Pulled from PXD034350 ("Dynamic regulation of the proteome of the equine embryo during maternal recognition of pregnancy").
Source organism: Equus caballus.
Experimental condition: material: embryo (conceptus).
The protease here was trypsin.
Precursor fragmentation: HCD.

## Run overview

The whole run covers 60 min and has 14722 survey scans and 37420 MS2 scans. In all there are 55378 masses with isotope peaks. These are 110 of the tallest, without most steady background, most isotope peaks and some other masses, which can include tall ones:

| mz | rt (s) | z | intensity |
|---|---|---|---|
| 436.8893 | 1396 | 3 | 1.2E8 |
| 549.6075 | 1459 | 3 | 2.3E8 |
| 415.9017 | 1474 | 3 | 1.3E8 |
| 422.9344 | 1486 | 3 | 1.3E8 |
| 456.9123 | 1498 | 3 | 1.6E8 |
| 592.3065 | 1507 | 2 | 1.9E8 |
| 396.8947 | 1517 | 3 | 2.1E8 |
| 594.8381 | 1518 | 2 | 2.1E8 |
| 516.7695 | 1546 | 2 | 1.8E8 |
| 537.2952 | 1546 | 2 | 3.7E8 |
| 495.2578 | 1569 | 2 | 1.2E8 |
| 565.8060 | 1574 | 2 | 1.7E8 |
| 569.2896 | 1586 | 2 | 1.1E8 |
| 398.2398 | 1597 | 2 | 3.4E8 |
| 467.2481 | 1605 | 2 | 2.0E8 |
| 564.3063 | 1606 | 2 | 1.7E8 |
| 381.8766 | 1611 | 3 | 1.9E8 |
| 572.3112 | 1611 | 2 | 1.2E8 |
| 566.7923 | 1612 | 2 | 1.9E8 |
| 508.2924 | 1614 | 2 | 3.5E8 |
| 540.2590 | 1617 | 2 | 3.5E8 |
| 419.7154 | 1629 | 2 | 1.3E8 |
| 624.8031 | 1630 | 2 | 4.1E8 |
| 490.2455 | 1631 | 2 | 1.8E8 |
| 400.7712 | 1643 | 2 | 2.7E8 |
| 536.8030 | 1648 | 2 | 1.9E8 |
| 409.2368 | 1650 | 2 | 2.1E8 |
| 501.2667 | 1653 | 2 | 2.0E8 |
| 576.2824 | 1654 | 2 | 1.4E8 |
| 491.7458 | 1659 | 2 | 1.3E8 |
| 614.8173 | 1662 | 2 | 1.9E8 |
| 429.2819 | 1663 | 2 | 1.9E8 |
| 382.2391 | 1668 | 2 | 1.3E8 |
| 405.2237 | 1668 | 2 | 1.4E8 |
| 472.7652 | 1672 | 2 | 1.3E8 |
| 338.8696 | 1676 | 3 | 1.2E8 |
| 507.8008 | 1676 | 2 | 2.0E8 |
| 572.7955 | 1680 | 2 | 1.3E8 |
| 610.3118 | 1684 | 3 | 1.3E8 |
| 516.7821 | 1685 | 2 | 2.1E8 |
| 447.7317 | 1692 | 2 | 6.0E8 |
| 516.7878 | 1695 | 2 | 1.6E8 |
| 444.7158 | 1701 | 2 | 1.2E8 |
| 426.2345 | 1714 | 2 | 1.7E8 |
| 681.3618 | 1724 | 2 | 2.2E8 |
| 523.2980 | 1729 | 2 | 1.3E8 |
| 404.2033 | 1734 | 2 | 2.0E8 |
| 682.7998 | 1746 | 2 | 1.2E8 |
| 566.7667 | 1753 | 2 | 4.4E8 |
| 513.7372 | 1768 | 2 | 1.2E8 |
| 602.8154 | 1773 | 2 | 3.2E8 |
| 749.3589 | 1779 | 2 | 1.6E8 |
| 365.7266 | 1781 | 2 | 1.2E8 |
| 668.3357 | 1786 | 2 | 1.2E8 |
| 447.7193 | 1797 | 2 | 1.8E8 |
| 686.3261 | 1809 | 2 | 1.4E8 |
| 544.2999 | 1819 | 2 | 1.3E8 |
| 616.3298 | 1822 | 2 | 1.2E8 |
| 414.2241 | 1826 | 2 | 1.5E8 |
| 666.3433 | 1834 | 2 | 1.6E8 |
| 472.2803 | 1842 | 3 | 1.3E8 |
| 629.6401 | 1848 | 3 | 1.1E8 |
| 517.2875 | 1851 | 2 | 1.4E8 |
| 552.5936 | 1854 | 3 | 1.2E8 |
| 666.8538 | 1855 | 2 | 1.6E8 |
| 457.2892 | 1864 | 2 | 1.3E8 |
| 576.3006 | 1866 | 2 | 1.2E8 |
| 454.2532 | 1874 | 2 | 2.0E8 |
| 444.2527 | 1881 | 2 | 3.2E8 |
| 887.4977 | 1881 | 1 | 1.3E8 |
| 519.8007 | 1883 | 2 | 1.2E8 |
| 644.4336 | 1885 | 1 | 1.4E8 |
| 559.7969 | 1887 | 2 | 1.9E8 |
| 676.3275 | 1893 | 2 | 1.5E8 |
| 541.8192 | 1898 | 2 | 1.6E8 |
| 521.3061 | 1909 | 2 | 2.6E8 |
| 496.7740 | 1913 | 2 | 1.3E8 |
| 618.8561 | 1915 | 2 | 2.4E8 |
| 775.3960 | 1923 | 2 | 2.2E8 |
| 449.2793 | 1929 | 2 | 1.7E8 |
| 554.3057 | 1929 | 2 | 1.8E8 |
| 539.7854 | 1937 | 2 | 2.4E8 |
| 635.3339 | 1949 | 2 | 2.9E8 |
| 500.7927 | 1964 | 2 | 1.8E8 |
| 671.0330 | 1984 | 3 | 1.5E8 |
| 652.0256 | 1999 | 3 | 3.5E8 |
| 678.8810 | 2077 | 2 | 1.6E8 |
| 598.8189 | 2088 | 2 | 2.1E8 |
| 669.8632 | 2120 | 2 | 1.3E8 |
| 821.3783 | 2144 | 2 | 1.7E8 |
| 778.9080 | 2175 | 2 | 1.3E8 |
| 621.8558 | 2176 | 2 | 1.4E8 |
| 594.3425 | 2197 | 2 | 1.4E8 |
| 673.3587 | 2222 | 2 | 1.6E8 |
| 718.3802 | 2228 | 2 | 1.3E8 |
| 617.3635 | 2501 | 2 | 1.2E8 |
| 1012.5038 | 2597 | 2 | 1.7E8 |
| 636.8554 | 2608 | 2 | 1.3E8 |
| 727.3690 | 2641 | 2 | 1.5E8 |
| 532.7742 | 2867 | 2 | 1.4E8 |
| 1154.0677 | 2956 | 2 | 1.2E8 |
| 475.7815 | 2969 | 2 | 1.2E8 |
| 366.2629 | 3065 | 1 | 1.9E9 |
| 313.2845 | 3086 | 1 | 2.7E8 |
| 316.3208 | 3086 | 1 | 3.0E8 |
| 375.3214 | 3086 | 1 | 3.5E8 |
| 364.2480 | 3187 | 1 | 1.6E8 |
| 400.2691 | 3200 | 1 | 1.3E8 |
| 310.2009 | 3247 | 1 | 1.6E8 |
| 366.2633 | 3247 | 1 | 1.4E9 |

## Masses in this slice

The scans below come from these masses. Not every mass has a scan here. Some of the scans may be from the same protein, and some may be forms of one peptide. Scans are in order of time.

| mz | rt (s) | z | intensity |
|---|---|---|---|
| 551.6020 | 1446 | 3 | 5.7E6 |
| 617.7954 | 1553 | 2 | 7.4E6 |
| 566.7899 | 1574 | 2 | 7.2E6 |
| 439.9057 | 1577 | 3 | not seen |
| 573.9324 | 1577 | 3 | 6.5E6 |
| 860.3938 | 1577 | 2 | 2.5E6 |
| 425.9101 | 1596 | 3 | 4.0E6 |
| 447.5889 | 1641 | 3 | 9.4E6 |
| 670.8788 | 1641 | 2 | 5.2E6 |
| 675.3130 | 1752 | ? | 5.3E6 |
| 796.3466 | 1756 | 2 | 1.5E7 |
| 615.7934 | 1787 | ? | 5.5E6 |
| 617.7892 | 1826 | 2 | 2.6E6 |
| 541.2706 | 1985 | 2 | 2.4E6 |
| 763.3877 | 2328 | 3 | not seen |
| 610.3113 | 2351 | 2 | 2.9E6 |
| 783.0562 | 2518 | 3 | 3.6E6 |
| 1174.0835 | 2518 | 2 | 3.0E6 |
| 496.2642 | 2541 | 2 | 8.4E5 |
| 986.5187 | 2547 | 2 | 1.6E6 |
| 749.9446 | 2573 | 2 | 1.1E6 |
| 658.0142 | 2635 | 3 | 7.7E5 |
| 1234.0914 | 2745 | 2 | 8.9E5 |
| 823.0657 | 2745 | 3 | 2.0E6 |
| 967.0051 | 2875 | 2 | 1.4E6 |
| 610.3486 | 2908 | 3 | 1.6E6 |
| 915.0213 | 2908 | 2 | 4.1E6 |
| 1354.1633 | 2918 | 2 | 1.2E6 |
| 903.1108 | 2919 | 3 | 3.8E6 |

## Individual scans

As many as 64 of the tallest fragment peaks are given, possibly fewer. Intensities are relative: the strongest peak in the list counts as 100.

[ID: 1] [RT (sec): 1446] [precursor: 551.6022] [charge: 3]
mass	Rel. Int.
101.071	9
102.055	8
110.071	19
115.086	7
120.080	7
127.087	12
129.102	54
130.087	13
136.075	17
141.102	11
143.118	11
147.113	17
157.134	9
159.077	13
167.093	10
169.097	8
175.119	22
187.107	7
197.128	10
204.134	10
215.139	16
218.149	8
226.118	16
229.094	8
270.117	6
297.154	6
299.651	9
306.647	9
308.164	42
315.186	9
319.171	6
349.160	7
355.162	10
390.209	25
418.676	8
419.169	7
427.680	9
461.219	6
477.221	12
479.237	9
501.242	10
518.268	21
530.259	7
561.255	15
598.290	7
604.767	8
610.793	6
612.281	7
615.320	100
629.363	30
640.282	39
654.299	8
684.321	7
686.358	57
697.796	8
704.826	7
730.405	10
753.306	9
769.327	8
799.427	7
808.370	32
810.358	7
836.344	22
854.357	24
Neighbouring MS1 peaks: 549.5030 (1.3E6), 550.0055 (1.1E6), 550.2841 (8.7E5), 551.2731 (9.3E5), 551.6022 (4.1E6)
Matched peaks: {"175.119": "y1 +R", "319.171": "y3 +GS", "390.209": "y4 +A", "518.268": "y5 +Q", "615.320": "y6 +P", "308.164": "y6^2", "686.358": "y7 +A", "229.094": "b2 +NN", "479.237": "b4 +IH", "753.306": "b6 +C(cam)N", "854.357": "b7 +T", "427.680": "b7^2", "501.242": "y5-17", "598.290": "y6-17", "299.651": "y6-17^2", "836.344": "b7-18", "418.676": "b7-18^2", "419.169": "b7-17^2", "141.102": "int(AP-28)", "169.097": "int(AP)", "197.128": "int(TI-18)", "215.139": "int(TI)", "226.118": "int(PQ)", "297.154": "int(APQ)", "101.071": "Imm-Q", "110.071": "Imm-H"}
Sequences that fit:
* NNIHC(cam)NTIAPQAGSR (0.99)

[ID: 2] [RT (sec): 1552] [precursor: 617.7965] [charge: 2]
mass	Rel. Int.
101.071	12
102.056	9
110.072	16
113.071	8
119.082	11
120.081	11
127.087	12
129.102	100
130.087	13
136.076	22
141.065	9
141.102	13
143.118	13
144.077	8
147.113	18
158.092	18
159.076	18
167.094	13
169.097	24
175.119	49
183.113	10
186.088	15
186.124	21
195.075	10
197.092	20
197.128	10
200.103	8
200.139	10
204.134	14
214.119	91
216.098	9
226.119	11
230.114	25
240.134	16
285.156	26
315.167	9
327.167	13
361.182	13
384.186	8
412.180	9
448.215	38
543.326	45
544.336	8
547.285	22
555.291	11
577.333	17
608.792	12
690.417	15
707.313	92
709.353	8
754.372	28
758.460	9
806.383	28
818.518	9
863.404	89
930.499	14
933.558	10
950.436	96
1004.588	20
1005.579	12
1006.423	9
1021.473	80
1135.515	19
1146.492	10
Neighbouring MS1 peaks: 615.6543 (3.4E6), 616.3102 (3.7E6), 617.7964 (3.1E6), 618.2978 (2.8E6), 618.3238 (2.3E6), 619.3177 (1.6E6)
Matched peaks: {"175.119": "y1 +R", "361.182": "y3 +GE", "448.215": "y4 +S", "547.285": "y5 +V", "707.313": "y6 +C(cam)", "806.383": "y7 +V", "863.404": "y8 +G", "950.436": "y9 +S", "1021.473": "y10 +A", "1135.515": "y11 +N", "214.119": "b2 +VN", "285.156": "b3 +A", "158.092": "y1-17", "197.092": "b2-17", "412.180": "b5-17", "186.124": "a2", "608.792": "precursor-18^2", "141.065": "int(AS-18)", "159.076": "int(AS)", "186.088": "int(NA)", "216.098": "int(ASG)", "315.167": "int(ASGV)", "102.056": "Imm-E"}
Sequences that fit:
* VNASGVC(cam)VSGER (0.99)

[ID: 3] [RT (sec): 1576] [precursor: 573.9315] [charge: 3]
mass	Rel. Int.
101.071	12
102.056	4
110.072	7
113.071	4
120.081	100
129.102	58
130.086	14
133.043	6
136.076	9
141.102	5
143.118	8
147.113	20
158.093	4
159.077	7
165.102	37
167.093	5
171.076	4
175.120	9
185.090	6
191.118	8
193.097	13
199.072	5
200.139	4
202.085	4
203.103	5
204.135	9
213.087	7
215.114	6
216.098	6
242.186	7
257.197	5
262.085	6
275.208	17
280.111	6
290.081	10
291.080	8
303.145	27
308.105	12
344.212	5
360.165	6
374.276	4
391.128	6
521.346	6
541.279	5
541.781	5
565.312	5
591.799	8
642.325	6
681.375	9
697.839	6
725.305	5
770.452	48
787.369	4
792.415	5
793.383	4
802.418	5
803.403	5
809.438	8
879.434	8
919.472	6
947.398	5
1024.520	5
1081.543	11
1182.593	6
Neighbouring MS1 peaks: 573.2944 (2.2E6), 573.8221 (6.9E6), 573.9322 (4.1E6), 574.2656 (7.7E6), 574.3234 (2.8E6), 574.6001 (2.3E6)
Matched peaks: {"147.113": "y1 +K", "275.208": "y2 +K", "374.276": "y3 +V", "521.346": "y4 +F", "681.375": "y5 +C(cam)", "809.438": "y6 +Q", "1024.520": "y8 +SQ", "1081.543": "y9 +G", "541.279": "y9^2", "1182.593": "y10 +T", "591.799": "y10^2", "642.325": "y11^2 +T", "308.105": "b2 +FC(cam)", "129.102": "y1-18", "130.086": "y1-17", "257.197": "y2-18", "792.415": "y6-17", "697.839": "y12-18^2", "280.111": "a2", "391.128": "int(C(cam)ET)", "101.071": "Imm-Q", "102.056": "Imm-E", "120.081": "Imm-F", "133.043": "Imm-C(cam)", "541.781": "y9^2 iso1"}
Sequences that fit:
* FC(cam)ETTGSQQC(cam)FVKK (0.99)

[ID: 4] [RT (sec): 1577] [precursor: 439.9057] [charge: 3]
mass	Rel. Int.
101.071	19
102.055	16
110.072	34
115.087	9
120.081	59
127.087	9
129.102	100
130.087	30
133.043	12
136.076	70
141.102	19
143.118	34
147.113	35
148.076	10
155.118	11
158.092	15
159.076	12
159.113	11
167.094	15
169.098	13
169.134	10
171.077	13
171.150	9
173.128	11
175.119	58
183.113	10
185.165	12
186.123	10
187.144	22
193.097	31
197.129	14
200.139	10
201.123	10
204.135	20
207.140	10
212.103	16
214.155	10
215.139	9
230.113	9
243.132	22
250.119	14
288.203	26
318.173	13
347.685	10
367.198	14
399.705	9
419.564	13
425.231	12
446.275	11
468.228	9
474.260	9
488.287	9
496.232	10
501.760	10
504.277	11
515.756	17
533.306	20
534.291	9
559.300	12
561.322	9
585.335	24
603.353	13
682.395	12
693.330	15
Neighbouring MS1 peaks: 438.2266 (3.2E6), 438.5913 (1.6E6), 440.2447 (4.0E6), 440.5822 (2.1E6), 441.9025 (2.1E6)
Matched peaks: {"175.119": "y1 +R", "288.203": "y2 +L", "488.287": "y4 +AE", "585.335": "y5 +P", "243.132": "b3^2 +RRD(cam)", "515.756": "b8^2", "158.092": "y1-17", "468.228": "b3-17", "102.055": "Imm-E", "120.081": "Imm-F"}
Sequences that fit:
* RRD(cam)FTPAELR (0.45)
* (cam)-RRDFTPAELR (0.25)
These differ only in where the modification sits.

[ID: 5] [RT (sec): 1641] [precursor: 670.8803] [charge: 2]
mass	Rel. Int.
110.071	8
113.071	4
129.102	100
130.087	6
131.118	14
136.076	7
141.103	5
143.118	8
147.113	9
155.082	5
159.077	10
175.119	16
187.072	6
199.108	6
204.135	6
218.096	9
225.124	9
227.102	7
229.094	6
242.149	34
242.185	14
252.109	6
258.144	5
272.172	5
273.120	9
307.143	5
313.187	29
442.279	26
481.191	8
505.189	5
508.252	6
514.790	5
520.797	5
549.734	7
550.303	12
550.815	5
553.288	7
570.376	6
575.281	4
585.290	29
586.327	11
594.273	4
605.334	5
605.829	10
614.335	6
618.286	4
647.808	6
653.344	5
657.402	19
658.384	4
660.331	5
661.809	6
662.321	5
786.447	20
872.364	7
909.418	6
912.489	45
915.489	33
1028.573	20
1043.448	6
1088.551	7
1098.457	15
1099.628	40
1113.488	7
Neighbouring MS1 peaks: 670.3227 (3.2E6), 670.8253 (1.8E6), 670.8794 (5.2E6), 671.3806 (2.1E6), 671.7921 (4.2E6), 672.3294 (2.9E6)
Matched peaks: {"175.119": "y1 +R", "442.279": "y4 +PGL", "570.376": "y5 +K", "657.402": "y6 +S", "786.447": "y7 +E", "915.489": "y8 +E", "1028.573": "y9 +L", "514.790": "y9^2", "1099.628": "y10 +A", "550.303": "y10^2", "614.335": "y11^2 +Q", "242.149": "b2 +LQ", "313.187": "b3 +A", "605.334": "y11-18^2", "605.829": "y11-17^2", "225.124": "b2-17"}
Sequences that fit:
* LQALEESKPGLR (0.99)

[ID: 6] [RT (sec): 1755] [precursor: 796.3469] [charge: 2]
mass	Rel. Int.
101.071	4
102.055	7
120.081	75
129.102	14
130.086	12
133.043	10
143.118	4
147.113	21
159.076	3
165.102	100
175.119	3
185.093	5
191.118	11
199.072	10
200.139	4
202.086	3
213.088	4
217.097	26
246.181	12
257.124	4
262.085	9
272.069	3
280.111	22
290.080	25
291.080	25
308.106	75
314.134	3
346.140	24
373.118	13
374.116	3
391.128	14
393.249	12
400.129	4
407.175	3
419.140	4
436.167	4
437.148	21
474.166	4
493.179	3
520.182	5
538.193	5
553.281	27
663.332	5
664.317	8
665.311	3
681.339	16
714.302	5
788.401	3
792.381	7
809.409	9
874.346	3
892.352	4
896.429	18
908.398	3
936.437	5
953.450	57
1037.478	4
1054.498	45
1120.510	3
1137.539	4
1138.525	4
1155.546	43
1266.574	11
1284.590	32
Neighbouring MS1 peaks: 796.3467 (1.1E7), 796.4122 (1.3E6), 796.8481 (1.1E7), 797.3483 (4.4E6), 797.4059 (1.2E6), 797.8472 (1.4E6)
Relative to scan 3, this peptide measures about 128.09 Da lighter. Recurring here: scan 3's b2 and y1. Moved by the same mass: that scan's y3 to 246.181 (y2 here), y4 to 393.249 (y3 here), y5 to 553.281 (y4 here), y6 to 681.339 (y5 here), y8 to 896.429 (y7 here).
Matched peaks: {"147.113": "y1 +K", "246.181": "y2 +V", "393.249": "y3 +F", "553.281": "y4 +C(cam)", "681.339": "y5 +Q", "896.429": "y7 +SQ", "953.450": "y8 +G", "1054.498": "y9 +T", "1155.546": "y10 +T", "1284.590": "y11 +E", "308.106": "b2 +FC(cam)", "437.148": "b3 +E", "538.193": "b4 +T", "129.102": "y1-18", "130.086": "y1-17", "664.317": "y5-17", "1037.478": "y9-17", "1137.539": "y10-18", "1138.525": "y10-17", "1266.574": "y11-18", "714.302": "y12-17^2", "419.140": "b3-18", "520.182": "b4-18", "280.111": "a2", "159.076": "int(TG)", "257.124": "int(QQ)", "262.085": "int(C(cam)E-28)", "272.069": "int(C(cam)E-18)", "290.080": "int(C(cam)E)", "373.118": "int(C(cam)ET-18)", "391.128": "int(C(cam)ET)", "407.175": "int(C(cam)FV)", "436.167": "int(QC(cam)F)", "101.071": "Imm-Q", "102.055": "Imm-E", "120.081": "Imm-F", "133.043": "Imm-C(cam)"}
Sequences that fit:
* FC(cam)ETTGSQQC(cam)FVK (0.99)

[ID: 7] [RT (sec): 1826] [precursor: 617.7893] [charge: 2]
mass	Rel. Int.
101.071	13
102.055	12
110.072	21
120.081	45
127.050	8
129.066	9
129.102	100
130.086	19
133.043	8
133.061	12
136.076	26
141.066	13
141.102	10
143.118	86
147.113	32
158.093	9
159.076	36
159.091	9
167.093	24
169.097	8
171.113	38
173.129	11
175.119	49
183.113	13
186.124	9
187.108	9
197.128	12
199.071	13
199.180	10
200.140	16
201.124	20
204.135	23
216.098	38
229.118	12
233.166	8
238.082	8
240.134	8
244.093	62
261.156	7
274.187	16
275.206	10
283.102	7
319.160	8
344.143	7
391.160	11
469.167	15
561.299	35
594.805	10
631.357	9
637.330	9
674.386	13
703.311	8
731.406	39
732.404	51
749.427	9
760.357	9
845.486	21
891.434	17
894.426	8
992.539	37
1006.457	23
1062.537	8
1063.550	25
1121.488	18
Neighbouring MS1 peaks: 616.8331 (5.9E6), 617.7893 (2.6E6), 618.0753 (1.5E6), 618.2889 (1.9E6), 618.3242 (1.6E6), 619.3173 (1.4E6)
Matched peaks: {"175.119": "y1 +R", "274.187": "y2 +V", "561.299": "y4 +TE(cam)", "674.386": "y5 +L", "731.406": "y6 +G", "891.434": "y7 +C(cam)", "1006.457": "y8 +D", "1121.488": "y9 +D", "229.118": "b2 +LD", "344.143": "b3 +D", "158.093": "y1-17", "201.124": "a2", "133.043": "Imm-C(cam)"}
Sequences that fit:
* LDDC(cam)GLTE(cam)VR (0.75)

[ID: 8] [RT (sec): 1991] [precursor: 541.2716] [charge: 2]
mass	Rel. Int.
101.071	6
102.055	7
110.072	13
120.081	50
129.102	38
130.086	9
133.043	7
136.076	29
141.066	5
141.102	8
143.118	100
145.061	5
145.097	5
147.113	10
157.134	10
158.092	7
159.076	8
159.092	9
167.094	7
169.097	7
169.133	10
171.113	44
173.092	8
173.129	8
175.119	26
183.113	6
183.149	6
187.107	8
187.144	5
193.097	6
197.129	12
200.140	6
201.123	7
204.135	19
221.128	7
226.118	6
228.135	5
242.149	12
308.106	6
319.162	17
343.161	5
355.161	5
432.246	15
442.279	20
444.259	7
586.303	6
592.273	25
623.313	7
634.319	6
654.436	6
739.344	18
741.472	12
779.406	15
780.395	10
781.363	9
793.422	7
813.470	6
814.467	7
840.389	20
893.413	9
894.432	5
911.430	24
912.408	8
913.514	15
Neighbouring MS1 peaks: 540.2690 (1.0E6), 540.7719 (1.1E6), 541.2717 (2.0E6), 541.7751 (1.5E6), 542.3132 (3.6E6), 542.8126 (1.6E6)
Matched peaks: {"147.113": "y1 +K", "319.162": "y2 +D(cam)", "432.246": "y3 +L", "592.273": "y4 +C(cam)", "739.344": "y5 +F", "840.389": "y6 +T", "911.430": "y7 +A", "171.113": "b2 +GL", "242.149": "b3 +A", "129.102": "y1-18", "130.086": "y1-17", "893.413": "y7-18", "143.118": "a2", "145.097": "int(AT-28)", "173.092": "int(AT)", "308.106": "int(FC(cam))", "120.081": "Imm-F", "133.043": "Imm-C(cam)"}
Sequences that fit:
* GLATFC(cam)LD(cam)K (0.75)

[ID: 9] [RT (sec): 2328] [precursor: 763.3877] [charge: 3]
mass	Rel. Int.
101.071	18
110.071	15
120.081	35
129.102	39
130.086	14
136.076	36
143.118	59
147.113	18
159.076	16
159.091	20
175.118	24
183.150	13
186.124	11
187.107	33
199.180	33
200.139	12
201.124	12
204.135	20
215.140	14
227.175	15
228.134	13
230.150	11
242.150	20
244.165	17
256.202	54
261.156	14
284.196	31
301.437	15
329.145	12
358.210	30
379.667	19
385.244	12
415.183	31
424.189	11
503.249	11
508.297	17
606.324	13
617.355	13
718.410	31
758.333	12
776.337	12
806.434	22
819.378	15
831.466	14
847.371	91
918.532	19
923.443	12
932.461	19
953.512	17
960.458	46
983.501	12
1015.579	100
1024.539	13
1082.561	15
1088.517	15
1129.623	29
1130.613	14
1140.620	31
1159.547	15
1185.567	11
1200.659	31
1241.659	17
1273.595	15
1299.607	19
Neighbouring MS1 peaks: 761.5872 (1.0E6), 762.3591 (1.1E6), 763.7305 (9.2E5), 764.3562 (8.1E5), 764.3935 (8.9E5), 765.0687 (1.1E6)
Matched peaks: {"175.118": "y1 +R", "617.355": "y5", "718.410": "y6 +T", "918.532": "y8 +SL", "1015.579": "y9 +P", "508.297": "y9^2", "1129.623": "y10 +N", "1200.659": "y11 +A", "159.076": "b2^2 +C(cam)R", "776.337": "b6", "847.371": "b7 +A", "424.189": "b7^2", "960.458": "b8 +L", "1088.517": "b9 +Q", "1159.547": "b10 +A", "1273.595": "b11 +N", "358.210": "y3-17", "758.333": "b6-18", "379.667": "b6-18^2", "415.183": "b7-18^2", "819.378": "a7", "932.461": "a8", "101.071": "Imm-Q"}
Sequences that fit:
* C(cam)RD(cam)ISSALQANPSLTELSLR (0.30)
* (cam)-C(cam)RDISSALQANPSLTELSLR (0.05)
These differ only in where the modification sits.

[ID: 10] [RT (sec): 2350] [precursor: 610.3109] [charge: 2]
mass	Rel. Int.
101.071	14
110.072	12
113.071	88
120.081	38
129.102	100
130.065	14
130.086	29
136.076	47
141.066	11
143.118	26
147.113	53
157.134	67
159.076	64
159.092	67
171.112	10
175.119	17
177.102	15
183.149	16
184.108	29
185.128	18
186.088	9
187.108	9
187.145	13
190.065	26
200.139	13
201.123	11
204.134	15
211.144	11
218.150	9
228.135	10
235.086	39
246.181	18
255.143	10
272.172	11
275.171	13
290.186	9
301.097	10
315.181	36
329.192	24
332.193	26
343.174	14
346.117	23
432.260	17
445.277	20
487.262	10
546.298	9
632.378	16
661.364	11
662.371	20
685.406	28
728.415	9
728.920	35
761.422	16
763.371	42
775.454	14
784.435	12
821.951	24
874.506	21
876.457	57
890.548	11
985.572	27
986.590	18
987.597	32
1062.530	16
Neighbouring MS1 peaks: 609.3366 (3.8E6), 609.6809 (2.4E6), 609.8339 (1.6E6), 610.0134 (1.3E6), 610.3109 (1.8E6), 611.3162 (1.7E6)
Matched peaks: {"147.113": "y1 +K", "246.181": "y2 +V", "432.260": "y3 +W", "632.378": "y5 +SL", "761.422": "y6 +E", "874.506": "y7 +L", "346.117": "b2 +(cam)-C(cam)Q", "129.102": "y1-18", "130.086": "y1-17", "190.065": "a1", "101.071": "Imm-Q", "159.092": "Imm-W"}
Sequences that fit:
* (cam)-C(cam)QLESLWVK (0.70)

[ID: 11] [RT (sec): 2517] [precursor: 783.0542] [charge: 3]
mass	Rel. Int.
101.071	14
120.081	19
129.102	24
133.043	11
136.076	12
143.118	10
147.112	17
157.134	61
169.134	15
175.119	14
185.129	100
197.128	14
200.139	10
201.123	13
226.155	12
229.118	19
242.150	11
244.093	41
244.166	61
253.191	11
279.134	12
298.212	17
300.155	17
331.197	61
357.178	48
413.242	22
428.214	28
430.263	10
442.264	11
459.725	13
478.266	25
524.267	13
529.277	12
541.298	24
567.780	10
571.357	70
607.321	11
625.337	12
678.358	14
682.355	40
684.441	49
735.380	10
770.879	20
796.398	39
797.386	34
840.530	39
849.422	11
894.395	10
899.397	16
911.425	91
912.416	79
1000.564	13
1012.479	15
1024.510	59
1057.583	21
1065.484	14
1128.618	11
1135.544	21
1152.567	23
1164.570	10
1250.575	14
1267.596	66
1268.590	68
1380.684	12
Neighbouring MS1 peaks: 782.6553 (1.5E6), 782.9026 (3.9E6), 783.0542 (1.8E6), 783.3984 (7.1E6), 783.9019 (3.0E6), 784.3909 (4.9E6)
Matched peaks: {"175.119": "y1 +R", "571.357": "y5", "684.441": "y6 +L", "840.530": "y8 +GV", "1000.564": "y9 +C(cam)", "1057.583": "y10 +G", "1128.618": "y11 +A", "201.123": "b2 +LS", "442.264": "b4 +LQ", "101.071": "Imm-Q", "133.043": "Imm-C(cam)"}
Sequences that fit:
* LSLQNC(cam)C(cam)LTEAGC(cam)GVLPSVLR (0.90)
Looks chimeric with: LAIDQIDNGFFSPK (2+), giving y1 147.112, b2 185.129, y2 244.166, b3 298.212, y3 331.197, b4 413.242, y4 478.266, b5 541.298, y5 625.337, y6 682.355, y7 796.398, y8 911.425, y9 1024.510, y10 1152.567, y11 1267.596, y12 1380.684

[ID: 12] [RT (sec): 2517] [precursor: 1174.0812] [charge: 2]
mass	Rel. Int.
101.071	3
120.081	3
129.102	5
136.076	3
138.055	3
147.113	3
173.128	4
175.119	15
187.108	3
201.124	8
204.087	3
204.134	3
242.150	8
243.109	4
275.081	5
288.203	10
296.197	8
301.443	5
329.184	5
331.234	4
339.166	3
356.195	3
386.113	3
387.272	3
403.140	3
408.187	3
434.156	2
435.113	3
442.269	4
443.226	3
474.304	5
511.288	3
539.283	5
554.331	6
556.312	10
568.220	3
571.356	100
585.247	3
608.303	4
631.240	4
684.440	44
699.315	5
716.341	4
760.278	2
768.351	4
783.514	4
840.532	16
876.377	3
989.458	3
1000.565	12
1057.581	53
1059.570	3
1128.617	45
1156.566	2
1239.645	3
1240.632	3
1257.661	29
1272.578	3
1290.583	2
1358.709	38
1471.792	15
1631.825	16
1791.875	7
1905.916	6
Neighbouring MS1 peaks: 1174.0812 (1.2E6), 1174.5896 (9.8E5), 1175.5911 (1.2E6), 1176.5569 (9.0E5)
The same neutral mass as scan 11, at another charge and at about the same time. Shared peaks include that scan's b4, y1, y5, y6, y8, y9, y10 and y11.
Matched peaks: {"175.119": "y1 +R", "288.203": "y2 +L", "387.272": "y3 +V", "474.304": "y4 +S", "571.356": "y5 +P", "684.440": "y6 +L", "783.514": "y7 +V", "840.532": "y8 +G", "1000.565": "y9 +C(cam)", "1057.581": "y10 +G", "1128.617": "y11 +A", "1257.661": "y12 +E", "1358.709": "y13 +T", "1471.792": "y14 +L", "1631.825": "y15 +C(cam)", "1791.875": "y16 +C(cam)", "1905.916": "y17 +N", "201.124": "b2 +LS", "442.269": "b4 +LQ", "556.312": "b5 +N", "716.341": "b6 +C(cam)", "876.377": "b7 +C(cam)", "989.458": "b8 +L", "1290.583": "b11 +TEA", "554.331": "y5-17", "1239.645": "y12-18", "1240.632": "y12-17", "296.197": "b3-18", "539.283": "b5-17", "699.315": "b6-17", "1272.578": "b11-18", "173.128": "a2", "187.108": "int(SV)", "242.150": "int(LQ)", "243.109": "int(QN)", "275.081": "int(NC(cam))", "329.184": "int(SLQ)", "356.195": "int(LQN)", "403.140": "int(QNC(cam))", "434.156": "int(C(cam)C(cam)L)", "435.113": "int(NC(cam)C(cam))", "443.226": "int(SLQN)", "101.071": "Imm-Q"}
Sequences that fit:
* LSLQNC(cam)C(cam)LTEAGC(cam)GVLPSVLR (0.99)

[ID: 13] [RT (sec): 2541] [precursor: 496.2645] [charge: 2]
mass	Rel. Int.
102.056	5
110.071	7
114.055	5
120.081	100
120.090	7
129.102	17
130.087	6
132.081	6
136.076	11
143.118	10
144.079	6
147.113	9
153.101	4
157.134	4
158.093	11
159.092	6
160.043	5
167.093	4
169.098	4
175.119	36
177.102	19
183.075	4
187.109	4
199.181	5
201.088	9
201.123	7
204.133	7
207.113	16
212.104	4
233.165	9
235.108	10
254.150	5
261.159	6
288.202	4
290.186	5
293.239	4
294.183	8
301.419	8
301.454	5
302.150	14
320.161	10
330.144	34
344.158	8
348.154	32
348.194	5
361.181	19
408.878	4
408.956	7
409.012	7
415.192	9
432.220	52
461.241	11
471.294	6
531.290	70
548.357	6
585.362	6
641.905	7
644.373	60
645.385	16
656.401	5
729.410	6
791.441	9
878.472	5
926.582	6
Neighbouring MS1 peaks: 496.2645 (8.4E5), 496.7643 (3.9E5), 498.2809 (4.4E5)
Matched peaks: {"175.119": "y1 +R", "361.181": "y3 +GE", "432.220": "y4 +A", "531.290": "y5 +V", "644.373": "y6 +L", "791.441": "y7 +F", "878.472": "y8 +S", "114.055": "b1 +(ac)-A", "201.088": "b2 +S", "348.154": "b3 +F", "461.241": "b4 +L", "158.093": "y1-17", "344.158": "y3-17", "415.192": "y4-17", "183.075": "b2-18", "330.144": "b3-18", "320.161": "a3", "207.113": "int(SF-28)", "233.165": "int(FL-28)", "235.108": "int(SF)", "261.159": "int(FL)", "348.194": "int(SFL)", "102.056": "Imm-E", "120.081": "Imm-F"}
Sequences that fit:
* (ac)-ASFLVAGER (0.99)

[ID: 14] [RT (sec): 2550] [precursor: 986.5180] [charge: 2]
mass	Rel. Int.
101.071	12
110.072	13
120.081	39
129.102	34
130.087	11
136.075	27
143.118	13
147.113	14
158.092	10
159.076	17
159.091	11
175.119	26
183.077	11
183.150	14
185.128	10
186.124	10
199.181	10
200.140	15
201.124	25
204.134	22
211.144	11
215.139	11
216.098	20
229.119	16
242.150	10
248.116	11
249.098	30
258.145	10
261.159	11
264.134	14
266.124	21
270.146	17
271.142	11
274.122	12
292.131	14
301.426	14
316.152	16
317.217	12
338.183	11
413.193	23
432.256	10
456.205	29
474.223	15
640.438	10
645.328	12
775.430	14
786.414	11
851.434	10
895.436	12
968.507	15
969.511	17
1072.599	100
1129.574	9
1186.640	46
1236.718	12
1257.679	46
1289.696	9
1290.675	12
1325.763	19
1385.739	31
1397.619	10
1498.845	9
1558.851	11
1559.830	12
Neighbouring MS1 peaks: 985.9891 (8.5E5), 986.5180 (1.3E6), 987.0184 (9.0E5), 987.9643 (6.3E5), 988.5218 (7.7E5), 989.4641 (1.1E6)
Matched peaks: {"175.119": "y1 +R", "775.430": "y6", "1072.599": "y9 +PSL", "1186.640": "y10 +N", "1257.679": "y11 +A", "1385.739": "y12 +Q", "1498.845": "y13 +L", "229.119": "b2 +DI", "316.152": "b3 +S", "474.223": "b5 +SA", "158.092": "y1-17", "456.205": "b5-18", "201.124": "a2", "101.071": "Imm-Q"}
Sequences that fit:
* DISSALQANPSLTE(cam)LSLR (0.35)

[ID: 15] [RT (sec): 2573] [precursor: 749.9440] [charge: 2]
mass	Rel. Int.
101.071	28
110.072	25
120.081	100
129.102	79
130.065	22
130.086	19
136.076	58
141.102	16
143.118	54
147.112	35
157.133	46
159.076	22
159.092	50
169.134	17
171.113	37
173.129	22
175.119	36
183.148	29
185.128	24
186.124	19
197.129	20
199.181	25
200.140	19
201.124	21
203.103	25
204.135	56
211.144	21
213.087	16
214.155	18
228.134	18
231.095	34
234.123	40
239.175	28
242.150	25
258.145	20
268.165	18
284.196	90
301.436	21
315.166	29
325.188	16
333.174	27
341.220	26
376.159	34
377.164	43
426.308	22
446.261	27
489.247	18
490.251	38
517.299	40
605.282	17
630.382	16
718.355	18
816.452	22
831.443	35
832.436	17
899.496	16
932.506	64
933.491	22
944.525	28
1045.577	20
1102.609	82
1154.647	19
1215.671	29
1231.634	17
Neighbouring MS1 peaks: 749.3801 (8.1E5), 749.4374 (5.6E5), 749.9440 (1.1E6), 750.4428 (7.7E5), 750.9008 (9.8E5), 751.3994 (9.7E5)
Matched peaks: {"147.112": "y1 +K", "204.135": "y2 +G", "333.174": "y3 +E", "446.261": "y4 +I", "517.299": "y5 +A", "630.382": "y6 +L", "932.506": "y9 +SNT", "1045.577": "y10 +L", "1102.609": "y11 +G", "171.113": "b2 +LG", "284.196": "b3 +L", "129.102": "y1-18", "130.086": "y1-17", "186.124": "y2-18", "315.166": "y3-18", "143.118": "a2", "258.145": "int(GLS)", "341.220": "int(GLLG)"}
Sequences that fit:
* LGLLGLSNTLAIEGK (0.99)

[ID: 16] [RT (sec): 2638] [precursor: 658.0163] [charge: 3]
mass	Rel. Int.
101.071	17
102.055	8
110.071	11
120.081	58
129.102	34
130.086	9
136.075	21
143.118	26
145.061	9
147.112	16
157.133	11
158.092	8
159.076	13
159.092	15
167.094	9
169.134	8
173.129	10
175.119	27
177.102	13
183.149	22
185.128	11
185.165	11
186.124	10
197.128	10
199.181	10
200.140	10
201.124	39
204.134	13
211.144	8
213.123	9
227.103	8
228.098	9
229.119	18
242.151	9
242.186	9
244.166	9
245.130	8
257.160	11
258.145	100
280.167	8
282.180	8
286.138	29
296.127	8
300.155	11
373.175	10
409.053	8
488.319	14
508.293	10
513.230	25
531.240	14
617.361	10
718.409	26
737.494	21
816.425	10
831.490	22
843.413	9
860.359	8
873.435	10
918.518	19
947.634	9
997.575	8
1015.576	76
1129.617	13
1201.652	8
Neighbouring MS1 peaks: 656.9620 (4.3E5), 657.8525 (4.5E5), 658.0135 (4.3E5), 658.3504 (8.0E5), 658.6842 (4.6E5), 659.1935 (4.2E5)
Matched peaks: {"175.119": "y1 +R", "488.319": "y4 +LSL", "617.361": "y5 +E", "718.409": "y6 +T", "831.490": "y7 +L", "918.518": "y8 +S", "1015.576": "y9 +P", "508.293": "y9^2", "1129.617": "y10 +N", "286.138": "b2 +(cam)-DI", "373.175": "b3 +S", "531.240": "b5 +SA", "843.413": "b8 +LQA", "158.092": "y1-17", "997.575": "y9-18", "513.230": "b5-18", "145.061": "a1", "258.145": "a2", "157.133": "int(AL-28)", "159.076": "int(SA)", "173.129": "int(IS-28)", "185.128": "int(AL)", "201.124": "int(IS)", "242.151": "int(LQ)", "101.071": "Imm-Q", "102.055": "Imm-E"}
Sequences that fit:
* (cam)-DISSALQANPSLTELSLR (0.40)
* D(cam)ISSALQANPSLTELSLR (0.30)
These differ only in where the modification sits.

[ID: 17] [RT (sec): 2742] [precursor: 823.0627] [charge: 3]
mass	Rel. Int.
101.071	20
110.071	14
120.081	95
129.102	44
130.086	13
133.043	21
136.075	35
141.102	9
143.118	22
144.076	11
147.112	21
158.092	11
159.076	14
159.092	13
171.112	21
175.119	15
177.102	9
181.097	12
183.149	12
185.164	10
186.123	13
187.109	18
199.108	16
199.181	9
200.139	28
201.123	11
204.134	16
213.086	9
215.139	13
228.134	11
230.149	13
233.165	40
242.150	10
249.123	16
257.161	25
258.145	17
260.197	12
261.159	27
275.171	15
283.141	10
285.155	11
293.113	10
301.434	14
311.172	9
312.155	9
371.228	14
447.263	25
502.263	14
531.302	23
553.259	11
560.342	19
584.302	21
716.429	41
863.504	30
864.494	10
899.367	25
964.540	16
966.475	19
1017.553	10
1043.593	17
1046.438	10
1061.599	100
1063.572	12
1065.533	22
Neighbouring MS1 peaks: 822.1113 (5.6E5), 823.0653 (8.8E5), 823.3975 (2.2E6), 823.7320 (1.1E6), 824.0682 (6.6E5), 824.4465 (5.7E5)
Matched peaks: {"147.112": "y1 +K", "275.171": "y2 +Q", "447.263": "y4 +TA", "560.342": "y5 +I", "716.429": "y7 +GV", "863.504": "y8 +F", "964.540": "y9 +T", "1061.599": "y10 +P", "531.302": "y10^2", "261.159": "b2 +FI", "553.259": "b4 +YE", "899.367": "b8", "1046.438": "b9 +F", "129.102": "y1-18", "130.086": "y1-17", "257.161": "y2-18", "258.145": "y2-17", "1043.593": "y10-18", "233.165": "a2", "171.112": "int(PT-28)", "181.097": "int(PT-18)", "199.108": "int(PT)", "215.139": "int(IT)", "249.123": "int(TF)", "293.113": "int(YE)", "371.228": "int(GVIT)", "502.263": "int(PTFGV)", "101.071": "Imm-Q", "120.081": "Imm-F", "133.043": "Imm-C(cam)", "136.075": "Imm-Y"}
Sequences that fit:
* FIYEGSSDFSC(cam)LPTFGVITAQK (0.99)

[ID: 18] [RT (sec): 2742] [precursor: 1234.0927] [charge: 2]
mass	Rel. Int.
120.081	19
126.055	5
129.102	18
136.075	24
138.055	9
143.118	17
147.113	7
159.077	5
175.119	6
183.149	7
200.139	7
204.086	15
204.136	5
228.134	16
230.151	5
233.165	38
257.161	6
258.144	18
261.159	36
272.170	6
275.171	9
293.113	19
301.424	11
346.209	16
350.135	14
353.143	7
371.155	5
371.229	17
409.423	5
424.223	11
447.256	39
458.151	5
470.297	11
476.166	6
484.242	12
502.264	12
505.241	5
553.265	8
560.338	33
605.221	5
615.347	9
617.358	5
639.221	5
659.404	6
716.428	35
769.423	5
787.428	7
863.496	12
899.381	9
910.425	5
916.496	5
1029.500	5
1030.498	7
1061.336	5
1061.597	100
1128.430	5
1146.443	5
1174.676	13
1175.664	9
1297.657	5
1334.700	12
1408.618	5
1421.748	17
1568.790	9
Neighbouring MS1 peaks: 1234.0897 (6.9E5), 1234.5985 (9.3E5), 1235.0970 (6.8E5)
Same neutral mass as scan 17, in a different charge state and at about the same time. The peaks in common include scan 17's b8, y1, y2, y4, y5, y7, y8 and y10.
Matched peaks: {"147.113": "y1 +K", "275.171": "y2 +Q", "346.209": "y3 +A", "447.256": "y4 +T", "560.338": "y5 +I", "659.404": "y6 +V", "716.428": "y7 +G", "863.496": "y8 +F", "1061.597": "y10 +PT", "1174.676": "y11 +L", "1334.700": "y12 +C(cam)", "1421.748": "y13 +S", "261.159": "b2 +FI", "424.223": "b3 +Y", "553.265": "b4 +E", "899.381": "b8", "129.102": "y1-18", "257.161": "y2-18", "258.144": "y2-17", "233.165": "a2", "293.113": "int(YE)", "350.135": "int(YEG)", "371.229": "int(GVIT)", "502.264": "int(PTFGV)", "615.347": "int(PTFGVI)", "120.081": "Imm-F", "136.075": "Imm-Y"}
Sequences that fit:
* FIYEGSSDFSC(cam)LPTFGVITAQK (0.99)

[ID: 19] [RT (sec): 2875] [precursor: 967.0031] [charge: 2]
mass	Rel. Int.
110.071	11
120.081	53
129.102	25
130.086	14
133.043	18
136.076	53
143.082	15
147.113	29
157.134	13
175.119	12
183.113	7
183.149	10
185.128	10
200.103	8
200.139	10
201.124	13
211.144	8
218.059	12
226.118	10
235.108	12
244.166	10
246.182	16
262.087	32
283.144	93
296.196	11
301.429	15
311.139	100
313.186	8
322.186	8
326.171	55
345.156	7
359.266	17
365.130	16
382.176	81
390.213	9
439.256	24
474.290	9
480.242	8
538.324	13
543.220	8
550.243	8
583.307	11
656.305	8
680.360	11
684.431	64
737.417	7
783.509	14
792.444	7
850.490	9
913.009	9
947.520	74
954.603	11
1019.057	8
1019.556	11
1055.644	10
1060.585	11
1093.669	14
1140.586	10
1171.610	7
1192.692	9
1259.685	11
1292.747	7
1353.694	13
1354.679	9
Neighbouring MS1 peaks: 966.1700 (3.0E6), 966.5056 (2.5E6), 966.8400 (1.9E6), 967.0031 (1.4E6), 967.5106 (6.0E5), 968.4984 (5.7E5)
Matched peaks: {"147.113": "y1 +K", "480.242": "y4 +DFA", "680.360": "y6 +SL", "947.520": "y9 +PGL", "1060.585": "y10 +I", "1259.685": "y12 +AQ", "262.087": "b2 +(carb)-SM", "1140.586": "b11", "129.102": "y1-18", "130.086": "y1-17", "200.139": "y2-18", "201.124": "y2-17", "543.220": "b5-18", "656.305": "b6-18", "313.186": "int(LAQ)", "583.307": "int(PGLSLD)", "120.081": "Imm-F"}
Sequences that fit:
* (carb)-SMLGELAQIPGLSLDFAK (0.35)

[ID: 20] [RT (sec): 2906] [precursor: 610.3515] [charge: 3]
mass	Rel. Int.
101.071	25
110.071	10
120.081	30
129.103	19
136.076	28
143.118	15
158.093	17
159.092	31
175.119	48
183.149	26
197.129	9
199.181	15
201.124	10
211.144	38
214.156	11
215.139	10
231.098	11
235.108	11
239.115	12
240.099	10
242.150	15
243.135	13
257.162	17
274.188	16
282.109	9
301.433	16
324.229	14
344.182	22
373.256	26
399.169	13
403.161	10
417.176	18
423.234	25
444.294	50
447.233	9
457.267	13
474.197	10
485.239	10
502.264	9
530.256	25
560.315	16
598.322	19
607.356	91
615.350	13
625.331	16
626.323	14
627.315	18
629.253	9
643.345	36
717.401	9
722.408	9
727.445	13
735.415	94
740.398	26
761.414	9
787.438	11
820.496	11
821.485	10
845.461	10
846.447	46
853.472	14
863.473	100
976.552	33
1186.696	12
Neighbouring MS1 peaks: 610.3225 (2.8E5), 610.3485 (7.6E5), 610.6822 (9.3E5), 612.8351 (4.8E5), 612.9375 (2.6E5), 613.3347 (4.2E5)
Matched peaks: {"175.119": "y1 +R", "274.188": "y2 +V", "373.256": "y3 +V", "444.294": "y4 +A", "607.356": "y5 +Y", "735.415": "y6 +Q", "863.473": "y7 +Q", "976.552": "y8 +I", "1186.696": "y10 +PL", "417.176": "b3 +WTE", "530.256": "b4 +L", "643.345": "b5 +L", "740.398": "b6 +P", "158.093": "y1-17", "257.162": "y2-17", "846.447": "y7-17", "399.169": "b3-18", "625.331": "b5-18", "502.264": "a4", "615.350": "a5", "183.149": "int(LP-28)", "211.144": "int(LP)", "214.156": "int(IQ-28)", "215.139": "int(EL-28)", "231.098": "int(TE)", "235.108": "int(YA)", "242.150": "int(IQ)", "243.135": "int(EL)", "324.229": "int(LLP)", "344.182": "int(TEL)", "457.267": "int(TELL)", "101.071": "Imm-Q", "136.076": "Imm-Y", "159.092": "Imm-W"}
Sequences that fit:
* WTELLPLIQQYAVVR (0.99)

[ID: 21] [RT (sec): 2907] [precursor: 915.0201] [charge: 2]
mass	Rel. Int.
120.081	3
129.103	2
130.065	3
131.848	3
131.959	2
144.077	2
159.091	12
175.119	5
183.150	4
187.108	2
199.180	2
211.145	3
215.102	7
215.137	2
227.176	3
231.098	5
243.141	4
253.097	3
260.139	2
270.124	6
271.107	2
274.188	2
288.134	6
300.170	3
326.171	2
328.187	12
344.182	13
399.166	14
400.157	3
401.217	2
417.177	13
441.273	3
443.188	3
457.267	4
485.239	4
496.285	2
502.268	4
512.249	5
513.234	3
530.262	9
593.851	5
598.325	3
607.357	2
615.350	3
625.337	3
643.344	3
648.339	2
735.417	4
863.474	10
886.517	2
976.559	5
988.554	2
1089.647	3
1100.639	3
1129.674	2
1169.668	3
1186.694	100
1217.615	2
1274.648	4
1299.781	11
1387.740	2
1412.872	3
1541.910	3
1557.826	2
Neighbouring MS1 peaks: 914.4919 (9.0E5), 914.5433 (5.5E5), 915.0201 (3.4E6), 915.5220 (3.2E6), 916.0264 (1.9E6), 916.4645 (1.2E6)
The same neutral mass as scan 20, at another charge and at about the same time. The peaks in common include that scan's b5, y1, y2, y5, y6, y7, y8 and y10.
Matched peaks: {"175.119": "y1 +R", "274.188": "y2 +V", "607.357": "y5 +YAV", "735.417": "y6 +Q", "863.474": "y7 +Q", "976.559": "y8 +I", "1089.647": "y9 +L", "1186.694": "y10 +P", "593.851": "y10^2", "1299.781": "y11 +L", "1412.872": "y12 +L", "1541.910": "y13 +E", "288.134": "b2 +WT", "417.177": "b3 +E", "530.262": "b4 +L", "643.344": "b5 +L", "1169.668": "y10-17", "270.124": "b2-18", "399.166": "b3-18", "512.249": "b4-18", "625.337": "b5-18", "260.139": "a2", "502.268": "a4", "615.350": "a5", "183.150": "int(LP-28)", "199.180": "int(LL-28)", "211.145": "int(LP)", "227.176": "int(LL)", "231.098": "int(TE)", "326.171": "int(TEL-18)", "344.182": "int(TEL)", "457.267": "int(TELL)", "159.091": "Imm-W"}
Sequences that fit:
* WTELLPLIQQYAVVR (0.99)
Looks chimeric with: DVLILGGGDGGILC(cam)EIVK (2+), giving b2 215.102, b3 328.187, b4 441.273, y5 648.339, y9 988.554, y12 1217.615, y13 1274.648

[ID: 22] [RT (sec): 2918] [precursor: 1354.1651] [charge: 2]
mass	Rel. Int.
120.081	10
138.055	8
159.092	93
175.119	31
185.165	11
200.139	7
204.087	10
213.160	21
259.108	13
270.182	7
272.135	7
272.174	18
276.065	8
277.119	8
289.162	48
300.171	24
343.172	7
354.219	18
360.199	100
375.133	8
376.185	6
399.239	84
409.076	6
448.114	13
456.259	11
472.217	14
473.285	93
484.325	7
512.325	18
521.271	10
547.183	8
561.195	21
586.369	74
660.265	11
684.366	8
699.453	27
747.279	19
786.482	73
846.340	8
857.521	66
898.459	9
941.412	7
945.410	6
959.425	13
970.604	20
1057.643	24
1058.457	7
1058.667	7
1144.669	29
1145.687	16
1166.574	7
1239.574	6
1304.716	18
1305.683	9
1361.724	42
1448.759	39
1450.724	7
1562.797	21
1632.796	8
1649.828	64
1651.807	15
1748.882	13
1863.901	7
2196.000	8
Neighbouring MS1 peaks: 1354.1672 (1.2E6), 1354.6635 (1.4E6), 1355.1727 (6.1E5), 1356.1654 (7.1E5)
Matched peaks: {"175.119": "y1 +R", "289.162": "y2 +N", "360.199": "y3 +A", "473.285": "y4 +L", "586.369": "y5 +L", "699.453": "y6 +L", "786.482": "y7 +S", "857.521": "y8 +A", "970.604": "y9 +L", "1057.643": "y10 +S", "1144.669": "y11 +S", "1361.724": "y13 +GC(cam)", "1448.759": "y14 +S", "1562.797": "y15 +N", "1649.828": "y16 +S", "1748.882": "y17 +V", "2196.000": "y21", "213.160": "b2 +VL", "399.239": "b3 +W", "512.325": "b4 +L", "684.366": "b6 +GD", "959.425": "b8 +C(cam)D", "272.135": "y2-17", "343.172": "y3-17", "456.259": "y4-17", "1632.796": "y16-17", "1239.574": "y23-17^2", "941.412": "b8-18", "185.165": "a2", "484.325": "a4", "272.174": "int(LW-28)", "276.065": "int(DC(cam))", "300.171": "int(LW)", "375.133": "int(C(cam)DV)", "448.114": "int(GDC(cam)D)", "472.217": "int(WLGD)", "159.092": "Imm-W"}
Sequences that fit:
* VLWLGDC(cam)DVSNSGC(cam)SSLASLLLANR (0.99)

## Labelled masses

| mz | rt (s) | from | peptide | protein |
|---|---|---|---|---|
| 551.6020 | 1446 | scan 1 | NNIHC(cam)NTIAPQAGSR | HSD17B4 |
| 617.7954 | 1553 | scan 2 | VNASGVC(cam)VSGER | UPAR/Ly6 domain-containing protein (F6TW55) |
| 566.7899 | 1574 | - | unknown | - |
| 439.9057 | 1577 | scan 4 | RRD(cam)FTPAELR (only a guess) | PGRMC1, if the peptide is right |
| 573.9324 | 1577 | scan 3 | FC(cam)ETTGSQQC(cam)FVKK | UPAR/Ly6 domain-containing protein (F6TW55) |
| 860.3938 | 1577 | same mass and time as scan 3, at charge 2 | FC(cam)ETTGSQQC(cam)FVKK | UPAR/Ly6 domain-containing protein (F6TW55) |
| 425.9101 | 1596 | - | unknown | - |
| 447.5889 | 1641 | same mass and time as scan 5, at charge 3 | LQALEESKPGLR | RNH1 |
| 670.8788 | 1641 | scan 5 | LQALEESKPGLR | RNH1 |
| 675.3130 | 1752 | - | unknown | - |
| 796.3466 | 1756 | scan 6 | FC(cam)ETTGSQQC(cam)FVK | UPAR/Ly6 domain-containing protein (F6TW55) |
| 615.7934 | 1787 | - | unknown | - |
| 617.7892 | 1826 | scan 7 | LDDC(cam)GLTE(cam)VR (uncertain) | RNH1, if the peptide is right |
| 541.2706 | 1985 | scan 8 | GLATFC(cam)LD(cam)K (uncertain) | PGRMC1, if the peptide is right |
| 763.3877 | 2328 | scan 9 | C(cam)RD(cam)ISSALQANPSLTELSLR (only a guess) | RNH1, if the peptide is right |
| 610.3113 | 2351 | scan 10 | (cam)-C(cam)QLESLWVK (uncertain) | RNH1, if the peptide is right |
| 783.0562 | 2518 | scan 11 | LSLQNC(cam)C(cam)LTEAGC(cam)GVLPSVLR | RNH1 |
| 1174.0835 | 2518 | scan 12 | LSLQNC(cam)C(cam)LTEAGC(cam)GVLPSVLR | RNH1 |
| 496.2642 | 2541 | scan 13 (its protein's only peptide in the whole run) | (ac)-ASFLVAGER | TMEM199 (rests on one peptide) |
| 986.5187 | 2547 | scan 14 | DISSALQANPSLTE(cam)LSLR (only a guess) | RNH1, if the peptide is right |
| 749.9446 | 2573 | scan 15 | LGLLGLSNTLAIEGK | HSD17B4 |
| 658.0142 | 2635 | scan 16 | (cam)-DISSALQANPSLTELSLR (only a guess) | RNH1, if the peptide is right |
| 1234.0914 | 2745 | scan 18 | FIYEGSSDFSC(cam)LPTFGVITAQK | HSD17B4 |
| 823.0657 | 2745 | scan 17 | FIYEGSSDFSC(cam)LPTFGVITAQK | HSD17B4 |
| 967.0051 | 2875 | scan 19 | (carb)-SMLGELAQIPGLSLDFAK (only a guess) | HSD17B4, if the peptide is right |
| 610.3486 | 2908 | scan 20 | WTELLPLIQQYAVVR | RNH1 |
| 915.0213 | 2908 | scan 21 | WTELLPLIQQYAVVR | RNH1 |
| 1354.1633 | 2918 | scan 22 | VLWLGDC(cam)DVSNSGC(cam)SSLASLLLANR | RNH1 |
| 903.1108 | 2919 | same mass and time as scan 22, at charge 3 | VLWLGDC(cam)DVSNSGC(cam)SSLASLLLANR | RNH1 |

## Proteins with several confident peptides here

- Scans 1, 15, 17 and 18: 3 peptides of Peroxisomal multifunctional enzyme type 2 (HSD17B4, A0A3Q2LE65). These scans cover residues 284-298, 300-314 and 478-499 of its 826 residues. Scan 19 may belong here too.
- Scans 2, 3 and 6: 3 peptides of UPAR/Ly6 domain-containing protein (LOC100630076, F6TW55). These scans cover residues 30-55 of its 99 residues.
- Scans 5, 11, 12, 20, 21 and 22: 4 peptides of Ribonuclease inhibitor (RNH1, A0A3Q2GW51). These scans cover residues 242-256, 312-332, 596-620 and 669-680 of its 683 residues. Scans 7, 9, 10, 14 and 16 may belong here too.